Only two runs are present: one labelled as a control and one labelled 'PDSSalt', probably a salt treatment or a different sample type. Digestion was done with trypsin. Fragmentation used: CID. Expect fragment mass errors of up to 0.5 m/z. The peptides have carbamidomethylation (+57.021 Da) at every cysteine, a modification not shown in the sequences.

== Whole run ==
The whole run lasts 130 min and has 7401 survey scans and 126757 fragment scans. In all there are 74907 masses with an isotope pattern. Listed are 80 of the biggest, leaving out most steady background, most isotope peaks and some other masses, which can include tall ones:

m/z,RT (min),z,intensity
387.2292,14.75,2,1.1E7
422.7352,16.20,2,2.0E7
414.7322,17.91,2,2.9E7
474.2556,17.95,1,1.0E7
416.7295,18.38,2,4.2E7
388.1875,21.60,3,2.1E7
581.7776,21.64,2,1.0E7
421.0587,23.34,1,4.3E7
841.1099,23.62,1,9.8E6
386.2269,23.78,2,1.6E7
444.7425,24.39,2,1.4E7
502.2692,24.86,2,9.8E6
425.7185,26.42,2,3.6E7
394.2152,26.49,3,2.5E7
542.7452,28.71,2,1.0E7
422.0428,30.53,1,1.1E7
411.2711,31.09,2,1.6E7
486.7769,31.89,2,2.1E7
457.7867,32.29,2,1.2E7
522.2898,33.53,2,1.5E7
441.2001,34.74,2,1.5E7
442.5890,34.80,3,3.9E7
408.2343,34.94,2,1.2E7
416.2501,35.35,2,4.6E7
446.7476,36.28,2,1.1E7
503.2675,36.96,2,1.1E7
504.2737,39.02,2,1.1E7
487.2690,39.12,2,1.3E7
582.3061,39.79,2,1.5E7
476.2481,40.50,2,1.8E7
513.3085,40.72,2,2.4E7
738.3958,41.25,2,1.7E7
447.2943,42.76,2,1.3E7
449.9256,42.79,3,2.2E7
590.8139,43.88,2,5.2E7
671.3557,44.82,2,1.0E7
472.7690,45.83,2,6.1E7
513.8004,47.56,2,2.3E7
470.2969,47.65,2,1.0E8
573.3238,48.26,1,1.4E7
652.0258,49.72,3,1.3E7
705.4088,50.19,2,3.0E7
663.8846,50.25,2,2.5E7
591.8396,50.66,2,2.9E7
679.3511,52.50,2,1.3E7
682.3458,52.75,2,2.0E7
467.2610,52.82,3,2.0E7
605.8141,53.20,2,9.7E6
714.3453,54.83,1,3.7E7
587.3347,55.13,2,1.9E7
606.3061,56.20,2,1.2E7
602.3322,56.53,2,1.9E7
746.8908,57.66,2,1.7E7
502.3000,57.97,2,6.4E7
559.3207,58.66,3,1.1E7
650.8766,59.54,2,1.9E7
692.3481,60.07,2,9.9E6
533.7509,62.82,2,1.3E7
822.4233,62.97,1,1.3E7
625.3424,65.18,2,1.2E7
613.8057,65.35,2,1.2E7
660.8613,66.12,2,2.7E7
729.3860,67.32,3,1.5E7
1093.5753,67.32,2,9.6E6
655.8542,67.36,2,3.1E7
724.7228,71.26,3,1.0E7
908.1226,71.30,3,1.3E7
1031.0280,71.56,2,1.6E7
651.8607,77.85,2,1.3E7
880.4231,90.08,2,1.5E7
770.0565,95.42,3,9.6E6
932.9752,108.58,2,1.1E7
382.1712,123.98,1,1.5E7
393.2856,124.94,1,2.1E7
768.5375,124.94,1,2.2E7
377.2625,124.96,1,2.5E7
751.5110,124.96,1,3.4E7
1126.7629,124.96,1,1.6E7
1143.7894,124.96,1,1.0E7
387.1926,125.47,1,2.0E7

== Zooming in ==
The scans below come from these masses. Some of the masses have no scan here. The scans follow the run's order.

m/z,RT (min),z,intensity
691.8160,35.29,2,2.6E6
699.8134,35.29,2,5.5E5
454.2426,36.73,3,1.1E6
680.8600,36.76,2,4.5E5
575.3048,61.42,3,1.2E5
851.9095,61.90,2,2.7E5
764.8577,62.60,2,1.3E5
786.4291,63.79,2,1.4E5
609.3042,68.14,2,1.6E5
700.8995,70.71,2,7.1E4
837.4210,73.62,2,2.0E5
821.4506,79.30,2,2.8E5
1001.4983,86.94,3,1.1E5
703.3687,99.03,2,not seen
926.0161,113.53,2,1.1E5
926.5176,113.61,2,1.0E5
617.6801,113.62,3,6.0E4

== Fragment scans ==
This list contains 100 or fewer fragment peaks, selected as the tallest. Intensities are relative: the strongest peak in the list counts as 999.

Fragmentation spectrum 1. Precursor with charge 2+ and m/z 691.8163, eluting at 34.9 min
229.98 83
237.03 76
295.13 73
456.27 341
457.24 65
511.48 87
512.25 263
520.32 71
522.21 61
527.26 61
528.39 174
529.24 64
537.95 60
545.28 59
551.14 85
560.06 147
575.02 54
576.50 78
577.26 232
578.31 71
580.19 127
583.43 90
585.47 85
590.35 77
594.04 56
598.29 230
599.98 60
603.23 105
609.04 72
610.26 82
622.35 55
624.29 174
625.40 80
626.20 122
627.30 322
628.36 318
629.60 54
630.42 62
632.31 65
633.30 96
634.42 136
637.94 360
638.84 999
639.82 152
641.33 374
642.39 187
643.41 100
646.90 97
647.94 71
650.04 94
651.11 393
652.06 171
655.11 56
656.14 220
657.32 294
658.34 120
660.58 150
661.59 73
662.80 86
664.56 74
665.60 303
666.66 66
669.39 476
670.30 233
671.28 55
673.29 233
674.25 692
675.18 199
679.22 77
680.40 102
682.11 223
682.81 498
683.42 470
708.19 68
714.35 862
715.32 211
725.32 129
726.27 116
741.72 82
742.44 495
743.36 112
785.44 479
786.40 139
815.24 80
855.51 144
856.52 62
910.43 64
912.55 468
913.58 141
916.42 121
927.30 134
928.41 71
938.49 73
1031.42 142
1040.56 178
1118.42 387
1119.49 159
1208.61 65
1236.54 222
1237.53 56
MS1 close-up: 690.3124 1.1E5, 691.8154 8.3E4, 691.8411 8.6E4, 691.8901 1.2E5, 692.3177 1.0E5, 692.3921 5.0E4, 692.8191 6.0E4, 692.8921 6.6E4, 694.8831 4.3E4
Possible peptides:
1. TYSDMAGPENAVK - 99%
Marked peaks: 237.03 (a2); 560.06 (y11^2 or y5); 580.19 (b5-H2O); 598.29 (b5); 641.33 (y12^2); 657.32 (y6); 658.34 (y6 M+1); 669.39 (b6); 670.30 (b6 M+1); 682.81 (precursor-H2O^2); 708.19 (b7-H2O); 714.35 (y7); 715.32 (y7 M+1); 785.44 (y8); 786.40 (y8 M+1); 916.42 (y9); 1031.42 (y10); 1118.42 (y11); 1208.61 (a12); 1236.54 (b12); 1237.53 (b12 M+1)

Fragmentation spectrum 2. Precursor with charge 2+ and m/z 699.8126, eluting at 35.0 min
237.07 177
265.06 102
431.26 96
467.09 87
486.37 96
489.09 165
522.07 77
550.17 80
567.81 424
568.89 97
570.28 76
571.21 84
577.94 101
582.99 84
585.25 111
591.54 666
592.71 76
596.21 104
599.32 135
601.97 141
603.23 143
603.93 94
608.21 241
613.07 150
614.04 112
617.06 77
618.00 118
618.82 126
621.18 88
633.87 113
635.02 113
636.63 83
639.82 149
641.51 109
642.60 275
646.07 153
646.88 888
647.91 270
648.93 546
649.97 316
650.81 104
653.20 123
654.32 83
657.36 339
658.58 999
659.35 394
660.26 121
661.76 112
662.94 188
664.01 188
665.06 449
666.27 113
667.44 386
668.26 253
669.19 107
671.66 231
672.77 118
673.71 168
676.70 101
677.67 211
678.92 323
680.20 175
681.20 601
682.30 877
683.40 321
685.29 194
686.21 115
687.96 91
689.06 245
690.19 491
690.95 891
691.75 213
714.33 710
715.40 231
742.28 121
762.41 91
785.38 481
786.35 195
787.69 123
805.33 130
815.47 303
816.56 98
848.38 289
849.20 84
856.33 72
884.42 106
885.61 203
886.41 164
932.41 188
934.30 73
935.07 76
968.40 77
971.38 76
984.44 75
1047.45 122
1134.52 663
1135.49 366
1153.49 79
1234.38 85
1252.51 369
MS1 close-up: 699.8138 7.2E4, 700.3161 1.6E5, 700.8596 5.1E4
Compared with scan 1, this peptide measures about 15.99 Da heavier. Recurring here: scan 1's y6, y7 and y8. Shifted by that mass: scan 1's b6 to 685.29, b12 to 1252.51, y9 to 932.41, y10 to 1047.45, y11 to 1134.52.
Possible peptides:
1. TYSDM[Oxidation]AGPENAVK - 99%
Marked peaks: 237.07 (a2); 265.06 (b2); 431.26 (y4); 467.09 (b4); 567.81 (y11^2); 596.21 (b5-H2O); 657.36 (y6); 685.29 (b6); 690.95 (precursor-H2O^2); 714.33 (y7); 715.40 (y7 M+1); 742.28 (b7); 785.38 (y8); 786.35 (y8 M+1); 932.41 (y9); 968.40 (b9); 1047.45 (y10); 1134.52 (y11); 1135.49 (y11 M+1); 1153.49 (b11); 1252.51 (b12)

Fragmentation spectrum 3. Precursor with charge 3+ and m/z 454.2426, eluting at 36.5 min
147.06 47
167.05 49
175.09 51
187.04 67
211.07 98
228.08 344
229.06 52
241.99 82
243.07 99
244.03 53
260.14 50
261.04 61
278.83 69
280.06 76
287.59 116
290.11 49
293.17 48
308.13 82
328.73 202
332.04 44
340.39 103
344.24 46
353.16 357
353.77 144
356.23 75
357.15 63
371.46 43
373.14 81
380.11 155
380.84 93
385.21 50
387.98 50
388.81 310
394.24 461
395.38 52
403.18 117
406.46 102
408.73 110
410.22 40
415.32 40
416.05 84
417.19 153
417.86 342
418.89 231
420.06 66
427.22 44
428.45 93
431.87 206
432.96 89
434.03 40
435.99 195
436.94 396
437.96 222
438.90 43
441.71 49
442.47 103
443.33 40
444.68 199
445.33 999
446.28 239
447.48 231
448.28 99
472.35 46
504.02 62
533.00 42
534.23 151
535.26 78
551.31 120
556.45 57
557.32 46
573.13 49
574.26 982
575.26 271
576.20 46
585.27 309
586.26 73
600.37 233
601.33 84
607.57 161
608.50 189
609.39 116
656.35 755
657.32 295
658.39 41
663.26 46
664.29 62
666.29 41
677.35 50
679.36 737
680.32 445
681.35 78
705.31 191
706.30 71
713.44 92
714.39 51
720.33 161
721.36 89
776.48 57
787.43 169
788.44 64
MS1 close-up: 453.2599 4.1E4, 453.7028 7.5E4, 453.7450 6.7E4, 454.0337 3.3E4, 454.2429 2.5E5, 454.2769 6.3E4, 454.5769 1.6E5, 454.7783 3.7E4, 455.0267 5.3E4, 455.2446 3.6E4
Possible peptides:
1. KEVVEAMEGQLK - 99%
Marked peaks: 147.06 (y1); 260.14 (y2); 287.59 (y5^2); 328.73 (b6^2); 353.16 (y6^2); 388.81 (y7^2); 394.24 (b7^2); 427.22 (y4-H2O); 445.33 (y4); 446.28 (y4 M+1); 551.31 (b10^2); 574.26 (y5); 575.26 (y5 M+1); 585.27 (b5); 586.26 (b5 M+1); 656.35 (b6); 657.32 (b6 M+1); 705.31 (y6); 706.30 (y6 M+1); 787.43 (b7); 788.44 (b7 M+1)

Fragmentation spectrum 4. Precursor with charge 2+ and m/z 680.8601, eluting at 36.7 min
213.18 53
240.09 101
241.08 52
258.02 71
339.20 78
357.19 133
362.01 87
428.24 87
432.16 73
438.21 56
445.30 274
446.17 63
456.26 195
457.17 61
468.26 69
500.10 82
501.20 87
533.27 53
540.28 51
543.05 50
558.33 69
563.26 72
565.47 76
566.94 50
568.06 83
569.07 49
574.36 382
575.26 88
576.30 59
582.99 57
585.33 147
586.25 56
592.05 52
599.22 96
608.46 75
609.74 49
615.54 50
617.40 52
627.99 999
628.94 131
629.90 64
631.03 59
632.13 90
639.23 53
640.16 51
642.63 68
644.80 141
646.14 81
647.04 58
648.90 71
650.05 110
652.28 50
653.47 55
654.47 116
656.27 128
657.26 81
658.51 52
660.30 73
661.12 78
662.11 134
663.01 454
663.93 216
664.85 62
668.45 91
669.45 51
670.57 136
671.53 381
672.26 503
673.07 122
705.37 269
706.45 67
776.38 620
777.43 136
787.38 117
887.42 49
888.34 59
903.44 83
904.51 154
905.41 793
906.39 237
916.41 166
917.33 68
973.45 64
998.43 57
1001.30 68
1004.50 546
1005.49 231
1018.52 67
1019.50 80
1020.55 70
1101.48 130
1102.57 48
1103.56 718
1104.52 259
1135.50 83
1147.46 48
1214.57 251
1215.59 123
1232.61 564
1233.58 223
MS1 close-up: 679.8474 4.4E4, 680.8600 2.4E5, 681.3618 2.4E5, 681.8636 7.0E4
Same neutral mass as scan 3, in a different charge state and at about the same time. Recurring here: scan 3's b5, b6, b7, y4, y5 and y6.
Possible peptides:
1. KEVVEAMEGQLK - 99%
Marked peaks: 240.09 (b2-H2O); 339.20 (b3-H2O); 357.19 (b3); 428.24 (a4 or y4-NH3); 438.21 (b4-H2O); 445.30 (y4); 446.17 (y4 M+1); 456.26 (b4); 457.17 (b4 M+1); 574.36 (y5); 575.26 (y5 M+1); 585.33 (b5); 586.25 (b5 M+1); 639.23 (b6-NH3); 656.27 (b6); 672.26 (precursor-H2O^2); 705.37 (y6); 706.45 (y6 M+1); 776.38 (y7); 777.43 (y7 M+1); 787.38 (b7); 887.42 (y8-H2O); 905.41 (y8); 906.39 (y8 M+1); 916.41 (b8); 917.33 (b8 M+1); 973.45 (b9); 1004.50 (y9); 1005.49 (y9 M+1); 1101.48 (b10); 1102.57 (b10 M+1); 1103.56 (y10); 1104.52 (y10 M+1); 1214.57 (b11); 1232.61 (y11); 1233.58 (y11 M+1)

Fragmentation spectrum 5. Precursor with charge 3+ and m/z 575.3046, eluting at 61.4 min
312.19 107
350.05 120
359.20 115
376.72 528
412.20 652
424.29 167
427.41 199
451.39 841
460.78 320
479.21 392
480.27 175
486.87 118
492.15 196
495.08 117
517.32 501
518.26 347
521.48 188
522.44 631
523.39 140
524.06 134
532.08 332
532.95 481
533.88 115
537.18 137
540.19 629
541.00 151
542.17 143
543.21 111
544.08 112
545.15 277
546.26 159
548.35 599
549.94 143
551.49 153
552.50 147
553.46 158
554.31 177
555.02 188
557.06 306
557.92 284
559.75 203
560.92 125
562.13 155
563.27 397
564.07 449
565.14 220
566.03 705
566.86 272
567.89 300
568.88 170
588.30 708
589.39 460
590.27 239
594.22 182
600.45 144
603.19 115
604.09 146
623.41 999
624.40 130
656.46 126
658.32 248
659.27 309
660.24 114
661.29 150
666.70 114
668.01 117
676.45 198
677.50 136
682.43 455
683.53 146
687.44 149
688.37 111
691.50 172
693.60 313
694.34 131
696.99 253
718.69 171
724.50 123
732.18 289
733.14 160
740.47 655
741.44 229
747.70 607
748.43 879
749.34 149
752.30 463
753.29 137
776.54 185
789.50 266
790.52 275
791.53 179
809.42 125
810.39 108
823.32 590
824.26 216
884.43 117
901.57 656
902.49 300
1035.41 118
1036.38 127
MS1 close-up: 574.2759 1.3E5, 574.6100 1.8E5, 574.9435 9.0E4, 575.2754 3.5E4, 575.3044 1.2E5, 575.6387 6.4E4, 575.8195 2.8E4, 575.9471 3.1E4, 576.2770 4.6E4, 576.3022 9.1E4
Possible peptides:
1. HEDLQEAPLLVFANK - 99%
Marked peaks: 312.19 (b5^2); 376.72 (b6^2); 412.20 (b7^2); 451.39 (y8^2); 460.78 (b8^2); 479.21 (y4); 486.87 (y9^2); 517.32 (b9^2); 551.49 (y10^2); 623.41 (b11^2); 691.50 (y6); 696.99 (b12^2); 752.30 (b6); 753.29 (b6 M+1); 789.50 (b14^2); 823.32 (b7); 824.26 (b7 M+1); 901.57 (y8); 902.49 (y8 M+1)

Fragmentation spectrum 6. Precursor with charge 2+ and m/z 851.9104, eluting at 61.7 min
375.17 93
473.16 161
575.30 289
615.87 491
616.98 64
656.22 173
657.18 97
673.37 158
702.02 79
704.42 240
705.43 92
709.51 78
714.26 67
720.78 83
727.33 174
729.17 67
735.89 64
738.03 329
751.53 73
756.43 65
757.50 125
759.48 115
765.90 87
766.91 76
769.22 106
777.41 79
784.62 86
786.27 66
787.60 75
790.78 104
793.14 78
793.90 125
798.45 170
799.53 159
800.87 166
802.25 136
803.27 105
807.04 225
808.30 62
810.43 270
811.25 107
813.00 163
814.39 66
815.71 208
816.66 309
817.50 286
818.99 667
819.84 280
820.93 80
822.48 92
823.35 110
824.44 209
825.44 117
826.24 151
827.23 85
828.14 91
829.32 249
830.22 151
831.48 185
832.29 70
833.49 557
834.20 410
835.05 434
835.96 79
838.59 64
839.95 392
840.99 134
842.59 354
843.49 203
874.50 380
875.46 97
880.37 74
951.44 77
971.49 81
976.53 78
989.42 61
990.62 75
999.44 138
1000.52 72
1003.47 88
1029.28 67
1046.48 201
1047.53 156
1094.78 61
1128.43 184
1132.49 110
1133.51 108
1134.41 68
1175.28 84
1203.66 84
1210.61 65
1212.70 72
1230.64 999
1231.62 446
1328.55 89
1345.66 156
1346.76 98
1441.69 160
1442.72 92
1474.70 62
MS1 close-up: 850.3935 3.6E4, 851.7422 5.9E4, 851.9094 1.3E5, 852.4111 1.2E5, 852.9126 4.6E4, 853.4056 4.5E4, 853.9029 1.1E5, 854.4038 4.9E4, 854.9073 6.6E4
Possible peptides:
1. VEEDPSGDGLESLISR - 99%
Marked peaks: 375.17 (y3); 473.16 (b4); 575.30 (y5); 615.87 (y12^2); 673.37 (y13^2); 704.42 (y6); 705.43 (y6 M+1); 714.26 (b7); 738.03 (y14^2); 817.50 (y7); 829.32 (b8); 830.22 (b8 M+1); 842.59 (precursor-H2O^2); 874.50 (y8); 875.46 (y8 M+1); 989.42 (y9); 999.44 (b10); 1000.52 (b10 M+1); 1046.48 (y10); 1047.53 (y10 M+1); 1128.43 (b11); 1212.70 (y12-H2O); 1230.64 (y12); 1231.62 (y12 M+1); 1328.55 (b13); 1345.66 (y13); 1346.76 (y13 M+1); 1441.69 (b14); 1442.72 (b14 M+1); 1474.70 (y14)

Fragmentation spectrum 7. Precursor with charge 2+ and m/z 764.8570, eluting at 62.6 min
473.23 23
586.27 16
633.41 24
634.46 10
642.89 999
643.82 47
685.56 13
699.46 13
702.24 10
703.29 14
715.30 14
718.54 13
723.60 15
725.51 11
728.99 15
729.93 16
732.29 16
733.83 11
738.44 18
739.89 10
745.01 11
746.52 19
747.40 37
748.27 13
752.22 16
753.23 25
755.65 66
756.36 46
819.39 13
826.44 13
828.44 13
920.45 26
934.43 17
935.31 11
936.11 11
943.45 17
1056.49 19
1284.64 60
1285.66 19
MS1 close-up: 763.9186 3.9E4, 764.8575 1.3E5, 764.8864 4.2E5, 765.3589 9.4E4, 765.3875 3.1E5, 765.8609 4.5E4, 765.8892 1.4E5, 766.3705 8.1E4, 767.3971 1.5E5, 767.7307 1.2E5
Possible peptides:
1. QFFGETGEVMDIR - 80%
Marked peaks: 633.41 (y5); 634.46 (y5 M+1); 920.45 (y8)

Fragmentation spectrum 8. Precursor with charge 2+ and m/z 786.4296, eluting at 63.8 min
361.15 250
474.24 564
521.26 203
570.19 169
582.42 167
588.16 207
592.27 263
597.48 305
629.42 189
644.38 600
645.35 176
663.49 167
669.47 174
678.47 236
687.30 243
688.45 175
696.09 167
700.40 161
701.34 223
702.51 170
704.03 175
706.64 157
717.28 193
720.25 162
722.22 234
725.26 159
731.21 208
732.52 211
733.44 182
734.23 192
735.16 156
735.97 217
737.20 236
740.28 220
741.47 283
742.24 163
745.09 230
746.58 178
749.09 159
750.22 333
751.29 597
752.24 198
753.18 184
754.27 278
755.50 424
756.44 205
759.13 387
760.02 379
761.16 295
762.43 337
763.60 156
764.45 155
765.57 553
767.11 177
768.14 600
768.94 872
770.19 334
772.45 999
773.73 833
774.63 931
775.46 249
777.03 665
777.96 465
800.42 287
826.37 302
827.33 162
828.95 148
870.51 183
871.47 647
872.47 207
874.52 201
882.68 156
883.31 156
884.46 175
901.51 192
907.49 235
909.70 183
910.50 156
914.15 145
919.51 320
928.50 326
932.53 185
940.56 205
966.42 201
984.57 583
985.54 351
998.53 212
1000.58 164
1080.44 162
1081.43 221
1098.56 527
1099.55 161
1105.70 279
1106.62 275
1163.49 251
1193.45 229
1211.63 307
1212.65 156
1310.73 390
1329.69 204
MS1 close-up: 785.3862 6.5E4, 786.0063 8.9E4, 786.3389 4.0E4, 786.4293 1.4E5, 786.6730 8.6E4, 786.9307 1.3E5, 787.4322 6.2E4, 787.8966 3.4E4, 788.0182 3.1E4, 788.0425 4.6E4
Possible peptides:
1. LEDTELVQGIIVDK - 99%
Marked peaks: 361.15 (y3); 474.24 (y4); 570.19 (b5-H2O); 588.16 (b5); 644.38 (y6); 645.35 (y6 M+1); 701.34 (b6); 772.45 (y7); 800.42 (b7); 871.47 (y8); 872.47 (y8 M+1); 928.50 (b8); 984.57 (y9); 1098.56 (b10); 1099.55 (b10 M+1); 1211.63 (b11); 1212.65 (b11 M+1); 1310.73 (b12); 1329.69 (y12)

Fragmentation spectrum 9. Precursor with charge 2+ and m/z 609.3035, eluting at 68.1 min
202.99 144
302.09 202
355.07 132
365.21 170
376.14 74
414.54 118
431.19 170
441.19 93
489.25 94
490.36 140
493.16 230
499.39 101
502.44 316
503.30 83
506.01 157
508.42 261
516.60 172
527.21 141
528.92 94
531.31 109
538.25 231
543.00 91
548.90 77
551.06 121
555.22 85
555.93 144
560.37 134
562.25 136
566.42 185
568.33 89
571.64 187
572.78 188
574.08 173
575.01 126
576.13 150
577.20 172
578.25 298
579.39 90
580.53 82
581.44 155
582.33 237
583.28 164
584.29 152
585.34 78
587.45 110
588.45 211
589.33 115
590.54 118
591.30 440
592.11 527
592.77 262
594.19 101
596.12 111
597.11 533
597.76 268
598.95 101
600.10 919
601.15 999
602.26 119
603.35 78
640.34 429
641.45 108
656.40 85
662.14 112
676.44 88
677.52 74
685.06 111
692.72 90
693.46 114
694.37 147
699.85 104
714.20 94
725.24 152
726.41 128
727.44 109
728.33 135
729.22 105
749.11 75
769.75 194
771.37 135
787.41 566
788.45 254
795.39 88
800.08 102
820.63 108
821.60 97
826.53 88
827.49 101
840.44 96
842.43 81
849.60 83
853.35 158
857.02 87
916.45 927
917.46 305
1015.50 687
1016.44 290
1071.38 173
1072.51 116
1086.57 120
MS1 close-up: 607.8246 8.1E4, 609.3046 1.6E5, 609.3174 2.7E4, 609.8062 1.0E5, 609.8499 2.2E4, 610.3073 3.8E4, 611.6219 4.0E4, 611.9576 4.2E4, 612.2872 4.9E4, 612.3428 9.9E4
Possible peptides:
1. MAVEFFQFAK - 99%
Marked peaks: 202.99 (b2); 302.09 (b3); 365.21 (y3); 431.19 (b4); 508.42 (y8^2); 578.25 (b5); 579.39 (b5 M+1); 600.10 (precursor-H2O^2); 601.15 (precursor-NH3^2); 640.34 (y5); 641.45 (y5 M+1); 725.24 (b6); 787.41 (y6); 788.45 (y6 M+1); 853.35 (b7); 916.45 (y7); 917.46 (y7 M+1); 1015.50 (y8); 1016.44 (y8 M+1); 1086.57 (y9)

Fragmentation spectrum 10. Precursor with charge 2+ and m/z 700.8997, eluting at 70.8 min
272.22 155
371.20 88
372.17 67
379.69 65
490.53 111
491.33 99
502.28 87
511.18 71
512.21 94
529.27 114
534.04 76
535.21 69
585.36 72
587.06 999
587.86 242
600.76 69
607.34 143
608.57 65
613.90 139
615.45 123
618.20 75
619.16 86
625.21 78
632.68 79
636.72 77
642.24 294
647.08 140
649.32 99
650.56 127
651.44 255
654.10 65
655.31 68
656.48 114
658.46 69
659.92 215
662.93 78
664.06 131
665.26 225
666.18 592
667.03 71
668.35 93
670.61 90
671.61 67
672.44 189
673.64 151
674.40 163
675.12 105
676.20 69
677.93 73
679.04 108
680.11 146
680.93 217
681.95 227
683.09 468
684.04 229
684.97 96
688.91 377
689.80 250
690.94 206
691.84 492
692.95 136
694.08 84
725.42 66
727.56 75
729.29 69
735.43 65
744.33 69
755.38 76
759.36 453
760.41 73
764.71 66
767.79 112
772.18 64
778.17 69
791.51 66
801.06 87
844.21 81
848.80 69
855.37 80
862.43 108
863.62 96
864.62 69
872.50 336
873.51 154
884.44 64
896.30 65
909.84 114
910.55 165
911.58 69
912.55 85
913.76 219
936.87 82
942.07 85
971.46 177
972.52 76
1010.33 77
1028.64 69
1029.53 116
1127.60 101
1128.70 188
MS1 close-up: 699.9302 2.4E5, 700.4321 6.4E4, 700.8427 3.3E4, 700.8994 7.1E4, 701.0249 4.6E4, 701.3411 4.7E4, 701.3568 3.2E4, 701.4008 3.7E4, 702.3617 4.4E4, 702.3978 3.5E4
Possible peptides:
1. LGMGAVISGLEVVR - 99%
Marked peaks: 502.28 (y4); 511.18 (b6-H2O); 529.27 (b6); 615.45 (y5); 642.24 (b7); 655.31 (y6-NH3); 672.44 (y6); 691.84 (precursor-H2O^2); 729.29 (b8); 759.36 (y7); 760.41 (y7 M+1); 855.37 (y8-NH3); 872.50 (y8); 873.51 (y8 M+1); 971.46 (y9); 972.52 (y9 M+1); 1010.33 (b11-H2O); 1028.64 (b11); 1127.60 (b12)

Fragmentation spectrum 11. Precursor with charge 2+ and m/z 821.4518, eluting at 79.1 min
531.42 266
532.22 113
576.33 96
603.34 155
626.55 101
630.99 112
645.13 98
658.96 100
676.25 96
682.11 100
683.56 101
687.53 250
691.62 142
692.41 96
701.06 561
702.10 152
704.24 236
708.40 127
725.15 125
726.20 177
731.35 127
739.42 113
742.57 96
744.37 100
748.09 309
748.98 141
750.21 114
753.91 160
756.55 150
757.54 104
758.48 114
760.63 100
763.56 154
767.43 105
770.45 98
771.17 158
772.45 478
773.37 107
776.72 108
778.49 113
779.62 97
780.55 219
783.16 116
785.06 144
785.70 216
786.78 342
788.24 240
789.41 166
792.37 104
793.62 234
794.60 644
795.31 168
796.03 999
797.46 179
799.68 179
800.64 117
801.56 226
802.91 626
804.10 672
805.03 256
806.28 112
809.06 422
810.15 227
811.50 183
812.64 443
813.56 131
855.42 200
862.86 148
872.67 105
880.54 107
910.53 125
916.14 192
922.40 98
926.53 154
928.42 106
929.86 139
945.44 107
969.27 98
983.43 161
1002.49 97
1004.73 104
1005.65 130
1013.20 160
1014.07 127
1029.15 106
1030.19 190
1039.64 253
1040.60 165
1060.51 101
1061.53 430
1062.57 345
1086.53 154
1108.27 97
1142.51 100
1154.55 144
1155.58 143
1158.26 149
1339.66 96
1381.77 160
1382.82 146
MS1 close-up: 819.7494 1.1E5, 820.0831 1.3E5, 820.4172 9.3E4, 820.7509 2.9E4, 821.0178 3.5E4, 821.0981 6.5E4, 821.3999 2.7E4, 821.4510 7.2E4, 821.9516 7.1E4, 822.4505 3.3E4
Possible peptides:
1. FRPVLLEALDNLNQ - 45%
2. FRPVLLEAIDNLNQ - 45%
Marked peaks (first sequence): 603.34 (y5); 708.40 (b6-H2O); 748.09 (y13^2); 812.64 (precursor-H2O^2); 855.42 (b7); 926.53 (b8); 1039.64 (b9); 1040.60 (b9 M+1); 1142.51 (y10); 1154.55 (b10); 1381.77 (b12); 1382.82 (b12 M+1)

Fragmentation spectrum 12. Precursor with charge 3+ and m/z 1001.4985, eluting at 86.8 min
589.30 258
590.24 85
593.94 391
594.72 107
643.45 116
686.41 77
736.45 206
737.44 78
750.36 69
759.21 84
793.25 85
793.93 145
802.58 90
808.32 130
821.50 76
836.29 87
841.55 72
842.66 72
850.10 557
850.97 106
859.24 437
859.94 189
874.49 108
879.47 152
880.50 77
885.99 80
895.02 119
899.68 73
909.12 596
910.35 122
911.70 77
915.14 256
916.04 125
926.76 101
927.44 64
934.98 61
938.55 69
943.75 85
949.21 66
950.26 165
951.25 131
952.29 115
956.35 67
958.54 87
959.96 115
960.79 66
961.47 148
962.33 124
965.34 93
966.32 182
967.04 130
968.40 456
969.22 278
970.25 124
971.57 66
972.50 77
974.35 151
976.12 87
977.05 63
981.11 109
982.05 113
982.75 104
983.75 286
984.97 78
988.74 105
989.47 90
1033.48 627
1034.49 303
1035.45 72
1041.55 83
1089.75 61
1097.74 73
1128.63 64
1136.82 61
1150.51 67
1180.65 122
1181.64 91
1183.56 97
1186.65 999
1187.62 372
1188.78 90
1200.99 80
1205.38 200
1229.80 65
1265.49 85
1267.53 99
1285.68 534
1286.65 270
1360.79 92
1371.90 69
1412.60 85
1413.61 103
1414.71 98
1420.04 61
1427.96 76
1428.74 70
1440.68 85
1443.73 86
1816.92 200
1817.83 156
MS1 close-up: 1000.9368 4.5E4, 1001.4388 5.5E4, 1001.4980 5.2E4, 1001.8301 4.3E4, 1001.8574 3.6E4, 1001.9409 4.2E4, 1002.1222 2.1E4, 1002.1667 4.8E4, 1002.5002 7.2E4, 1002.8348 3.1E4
Possible peptides:
1. FGQSAAFVASTLMEYGGVPQSSTPESLLK - 99%
Marked peaks: 589.30 (y5); 590.24 (y5 M+1); 593.94 (y11^2); 643.45 (y12^2); 686.41 (y6); 802.58 (b15^2); 808.32 (b8); 859.24 (b17^2); 874.49 (y8); 879.47 (b9); 880.50 (b9 M+1); 909.12 (b18^2); 938.55 (a10); 961.47 (y9); 966.32 (b10); 968.40 (y18^2); 1180.65 (b12); 1181.64 (b12 M+1); 1186.65 (y11); 1187.62 (y11 M+1); 1285.68 (y12); 1286.65 (y12 M+1); 1440.68 (b14); 1816.92 (b18); 1817.83 (b18 M+1)

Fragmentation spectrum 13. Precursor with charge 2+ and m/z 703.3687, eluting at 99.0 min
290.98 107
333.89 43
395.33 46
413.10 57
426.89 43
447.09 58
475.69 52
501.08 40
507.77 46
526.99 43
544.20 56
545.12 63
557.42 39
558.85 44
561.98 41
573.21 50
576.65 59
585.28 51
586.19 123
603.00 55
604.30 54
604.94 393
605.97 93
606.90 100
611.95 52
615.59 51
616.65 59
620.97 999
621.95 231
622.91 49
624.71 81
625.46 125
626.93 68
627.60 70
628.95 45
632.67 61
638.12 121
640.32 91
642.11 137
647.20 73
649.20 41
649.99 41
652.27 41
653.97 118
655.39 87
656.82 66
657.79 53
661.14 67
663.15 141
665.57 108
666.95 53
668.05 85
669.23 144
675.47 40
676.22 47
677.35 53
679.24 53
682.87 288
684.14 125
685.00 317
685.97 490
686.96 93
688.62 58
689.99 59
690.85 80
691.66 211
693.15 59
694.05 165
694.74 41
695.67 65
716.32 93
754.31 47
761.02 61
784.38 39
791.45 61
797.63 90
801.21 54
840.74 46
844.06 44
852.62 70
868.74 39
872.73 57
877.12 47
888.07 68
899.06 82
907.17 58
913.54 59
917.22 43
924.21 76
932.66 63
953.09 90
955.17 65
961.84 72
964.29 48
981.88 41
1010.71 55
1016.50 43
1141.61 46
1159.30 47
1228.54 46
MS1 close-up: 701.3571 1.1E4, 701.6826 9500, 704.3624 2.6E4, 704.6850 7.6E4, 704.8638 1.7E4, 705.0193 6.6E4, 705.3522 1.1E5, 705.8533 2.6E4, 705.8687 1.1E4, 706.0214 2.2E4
Possible peptides: no peptide assigned

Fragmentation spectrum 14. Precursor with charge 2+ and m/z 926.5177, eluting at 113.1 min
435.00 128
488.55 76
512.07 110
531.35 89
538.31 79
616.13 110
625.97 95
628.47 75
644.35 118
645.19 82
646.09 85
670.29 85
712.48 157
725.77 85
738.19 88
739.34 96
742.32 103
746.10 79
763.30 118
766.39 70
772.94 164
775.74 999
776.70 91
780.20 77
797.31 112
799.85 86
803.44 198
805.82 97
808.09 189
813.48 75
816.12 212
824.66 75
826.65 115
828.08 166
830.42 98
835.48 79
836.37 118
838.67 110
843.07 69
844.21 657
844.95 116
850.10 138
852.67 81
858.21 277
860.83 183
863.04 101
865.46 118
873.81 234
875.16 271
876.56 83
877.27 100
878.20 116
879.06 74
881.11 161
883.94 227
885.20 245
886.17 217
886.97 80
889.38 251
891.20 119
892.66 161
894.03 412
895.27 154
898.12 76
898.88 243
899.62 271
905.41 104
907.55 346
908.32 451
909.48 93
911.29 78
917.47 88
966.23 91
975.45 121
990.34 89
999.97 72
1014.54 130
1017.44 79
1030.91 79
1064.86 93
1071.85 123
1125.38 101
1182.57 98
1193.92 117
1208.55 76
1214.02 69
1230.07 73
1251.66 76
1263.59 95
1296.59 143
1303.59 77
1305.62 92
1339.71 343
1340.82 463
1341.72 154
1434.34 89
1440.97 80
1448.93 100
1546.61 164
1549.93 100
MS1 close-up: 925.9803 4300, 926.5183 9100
Possible peptides:
1. DGEPLPEGLLWLLLTGK selected as M+1 - 99%
Marked peaks: 512.07 (b5); 531.35 (y5); 644.35 (y6); 670.29 (y12^2); 738.19 (b7); 766.39 (y14-H2O^2); 775.74 (y14^2); 813.48 (y7-NH3); 830.42 (y7); 908.32 (b9); 909.48 (b9 M+1); 1303.59 (b12-NH3); 1339.71 (y12); 1546.61 (b14); 1549.93 (y14)

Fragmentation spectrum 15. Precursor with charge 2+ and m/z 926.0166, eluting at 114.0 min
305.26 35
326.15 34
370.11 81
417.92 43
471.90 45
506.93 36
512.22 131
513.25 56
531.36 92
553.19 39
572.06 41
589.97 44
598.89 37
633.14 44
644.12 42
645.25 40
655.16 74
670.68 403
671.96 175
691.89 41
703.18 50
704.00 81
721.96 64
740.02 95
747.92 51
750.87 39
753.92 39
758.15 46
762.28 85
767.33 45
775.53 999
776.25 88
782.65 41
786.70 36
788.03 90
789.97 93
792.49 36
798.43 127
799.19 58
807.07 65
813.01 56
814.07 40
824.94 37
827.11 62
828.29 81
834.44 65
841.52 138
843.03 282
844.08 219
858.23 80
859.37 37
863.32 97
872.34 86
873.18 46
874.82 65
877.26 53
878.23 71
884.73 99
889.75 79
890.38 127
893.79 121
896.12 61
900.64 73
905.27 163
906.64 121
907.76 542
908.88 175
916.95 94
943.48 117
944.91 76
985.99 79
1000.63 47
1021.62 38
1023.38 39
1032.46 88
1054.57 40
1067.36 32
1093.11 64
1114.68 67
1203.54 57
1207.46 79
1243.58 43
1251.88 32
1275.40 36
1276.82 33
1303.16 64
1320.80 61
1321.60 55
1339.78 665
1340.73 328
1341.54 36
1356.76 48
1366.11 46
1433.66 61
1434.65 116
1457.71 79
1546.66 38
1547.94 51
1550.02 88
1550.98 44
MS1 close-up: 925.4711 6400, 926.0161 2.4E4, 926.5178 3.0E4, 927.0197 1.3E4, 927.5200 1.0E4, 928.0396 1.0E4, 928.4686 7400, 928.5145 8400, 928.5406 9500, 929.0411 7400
Possible peptides:
1. DGEPLPEGLLWLLLTGK - 99%
Marked peaks: 305.26 (y3); 512.22 (b5); 531.36 (y5); 670.68 (y12^2); 767.33 (a8); 775.53 (y14^2); 890.38 (b9-H2O); 916.95 (precursor-H2O^2); 943.48 (y8); 1021.62 (b10); 1320.80 (b12); 1321.60 (b12 M+1); 1339.78 (y12); 1340.73 (y12 M+1); 1433.66 (b13); 1550.02 (y14); 1550.98 (y14 M+1)

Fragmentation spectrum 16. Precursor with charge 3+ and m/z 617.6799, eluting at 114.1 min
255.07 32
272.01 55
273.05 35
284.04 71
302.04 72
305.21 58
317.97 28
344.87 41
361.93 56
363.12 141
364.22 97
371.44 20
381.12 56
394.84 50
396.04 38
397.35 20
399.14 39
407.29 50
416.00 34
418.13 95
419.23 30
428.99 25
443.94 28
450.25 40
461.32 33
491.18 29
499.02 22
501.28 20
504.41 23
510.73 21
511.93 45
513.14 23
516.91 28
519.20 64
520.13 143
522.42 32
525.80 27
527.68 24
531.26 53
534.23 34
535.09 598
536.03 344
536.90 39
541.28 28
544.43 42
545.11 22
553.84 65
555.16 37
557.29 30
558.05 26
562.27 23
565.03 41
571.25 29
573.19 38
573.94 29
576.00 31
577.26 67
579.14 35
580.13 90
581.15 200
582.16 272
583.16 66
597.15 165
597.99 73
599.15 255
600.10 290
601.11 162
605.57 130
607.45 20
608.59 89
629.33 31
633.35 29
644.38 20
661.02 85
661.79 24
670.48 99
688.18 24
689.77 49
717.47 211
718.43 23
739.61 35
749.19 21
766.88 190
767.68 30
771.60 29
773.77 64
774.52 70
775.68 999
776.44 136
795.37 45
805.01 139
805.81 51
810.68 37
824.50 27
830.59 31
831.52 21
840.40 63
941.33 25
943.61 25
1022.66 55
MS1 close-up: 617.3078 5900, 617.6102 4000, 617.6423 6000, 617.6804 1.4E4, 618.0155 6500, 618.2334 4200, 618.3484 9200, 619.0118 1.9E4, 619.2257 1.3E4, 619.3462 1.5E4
Same neutral mass as scan 15, in a different charge state and at about the same time. Shared peaks include that scan's y3, y5, y8, y12^2 and y14^2.
Possible peptides:
1. DGEPLPEGLLWLLLTGK - 99%
Marked peaks: 302.04 (b3); 305.21 (y3); 399.14 (b4); 418.13 (y4); 419.23 (y4 M+1); 531.26 (y5); 644.38 (y6); 661.02 (b12^2); 670.48 (y12^2); 717.47 (b13^2); 775.68 (y14^2); 795.37 (b8); 830.59 (y7); 831.52 (y7 M+1); 943.61 (y8)

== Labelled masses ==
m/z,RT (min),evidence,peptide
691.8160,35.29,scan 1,TYSDMAGPENAVK
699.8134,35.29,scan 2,TYSDM[Oxidation]AGPENAVK
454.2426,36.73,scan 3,KEVVEAMEGQLK
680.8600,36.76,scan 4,KEVVEAMEGQLK
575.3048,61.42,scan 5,HEDLQEAPLLVFANK
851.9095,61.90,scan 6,VEEDPSGDGLESLISR
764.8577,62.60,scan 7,QFFGETGEVMDIR (uncertain)
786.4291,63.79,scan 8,LEDTELVQGIIVDK
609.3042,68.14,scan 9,MAVEFFQFAK
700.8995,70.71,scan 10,LGMGAVISGLEVVR
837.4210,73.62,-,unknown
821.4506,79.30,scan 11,FRPVLLEALDNLNQ (I or L uncertain)
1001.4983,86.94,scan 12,FGQSAAFVASTLMEYGGVPQSSTPESLLK
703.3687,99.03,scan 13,unknown
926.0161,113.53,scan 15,DGEPLPEGLLWLLLTGK
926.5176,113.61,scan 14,DGEPLPEGLLWLLLTGK selected as M+1
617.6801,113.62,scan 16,DGEPLPEGLLWLLLTGK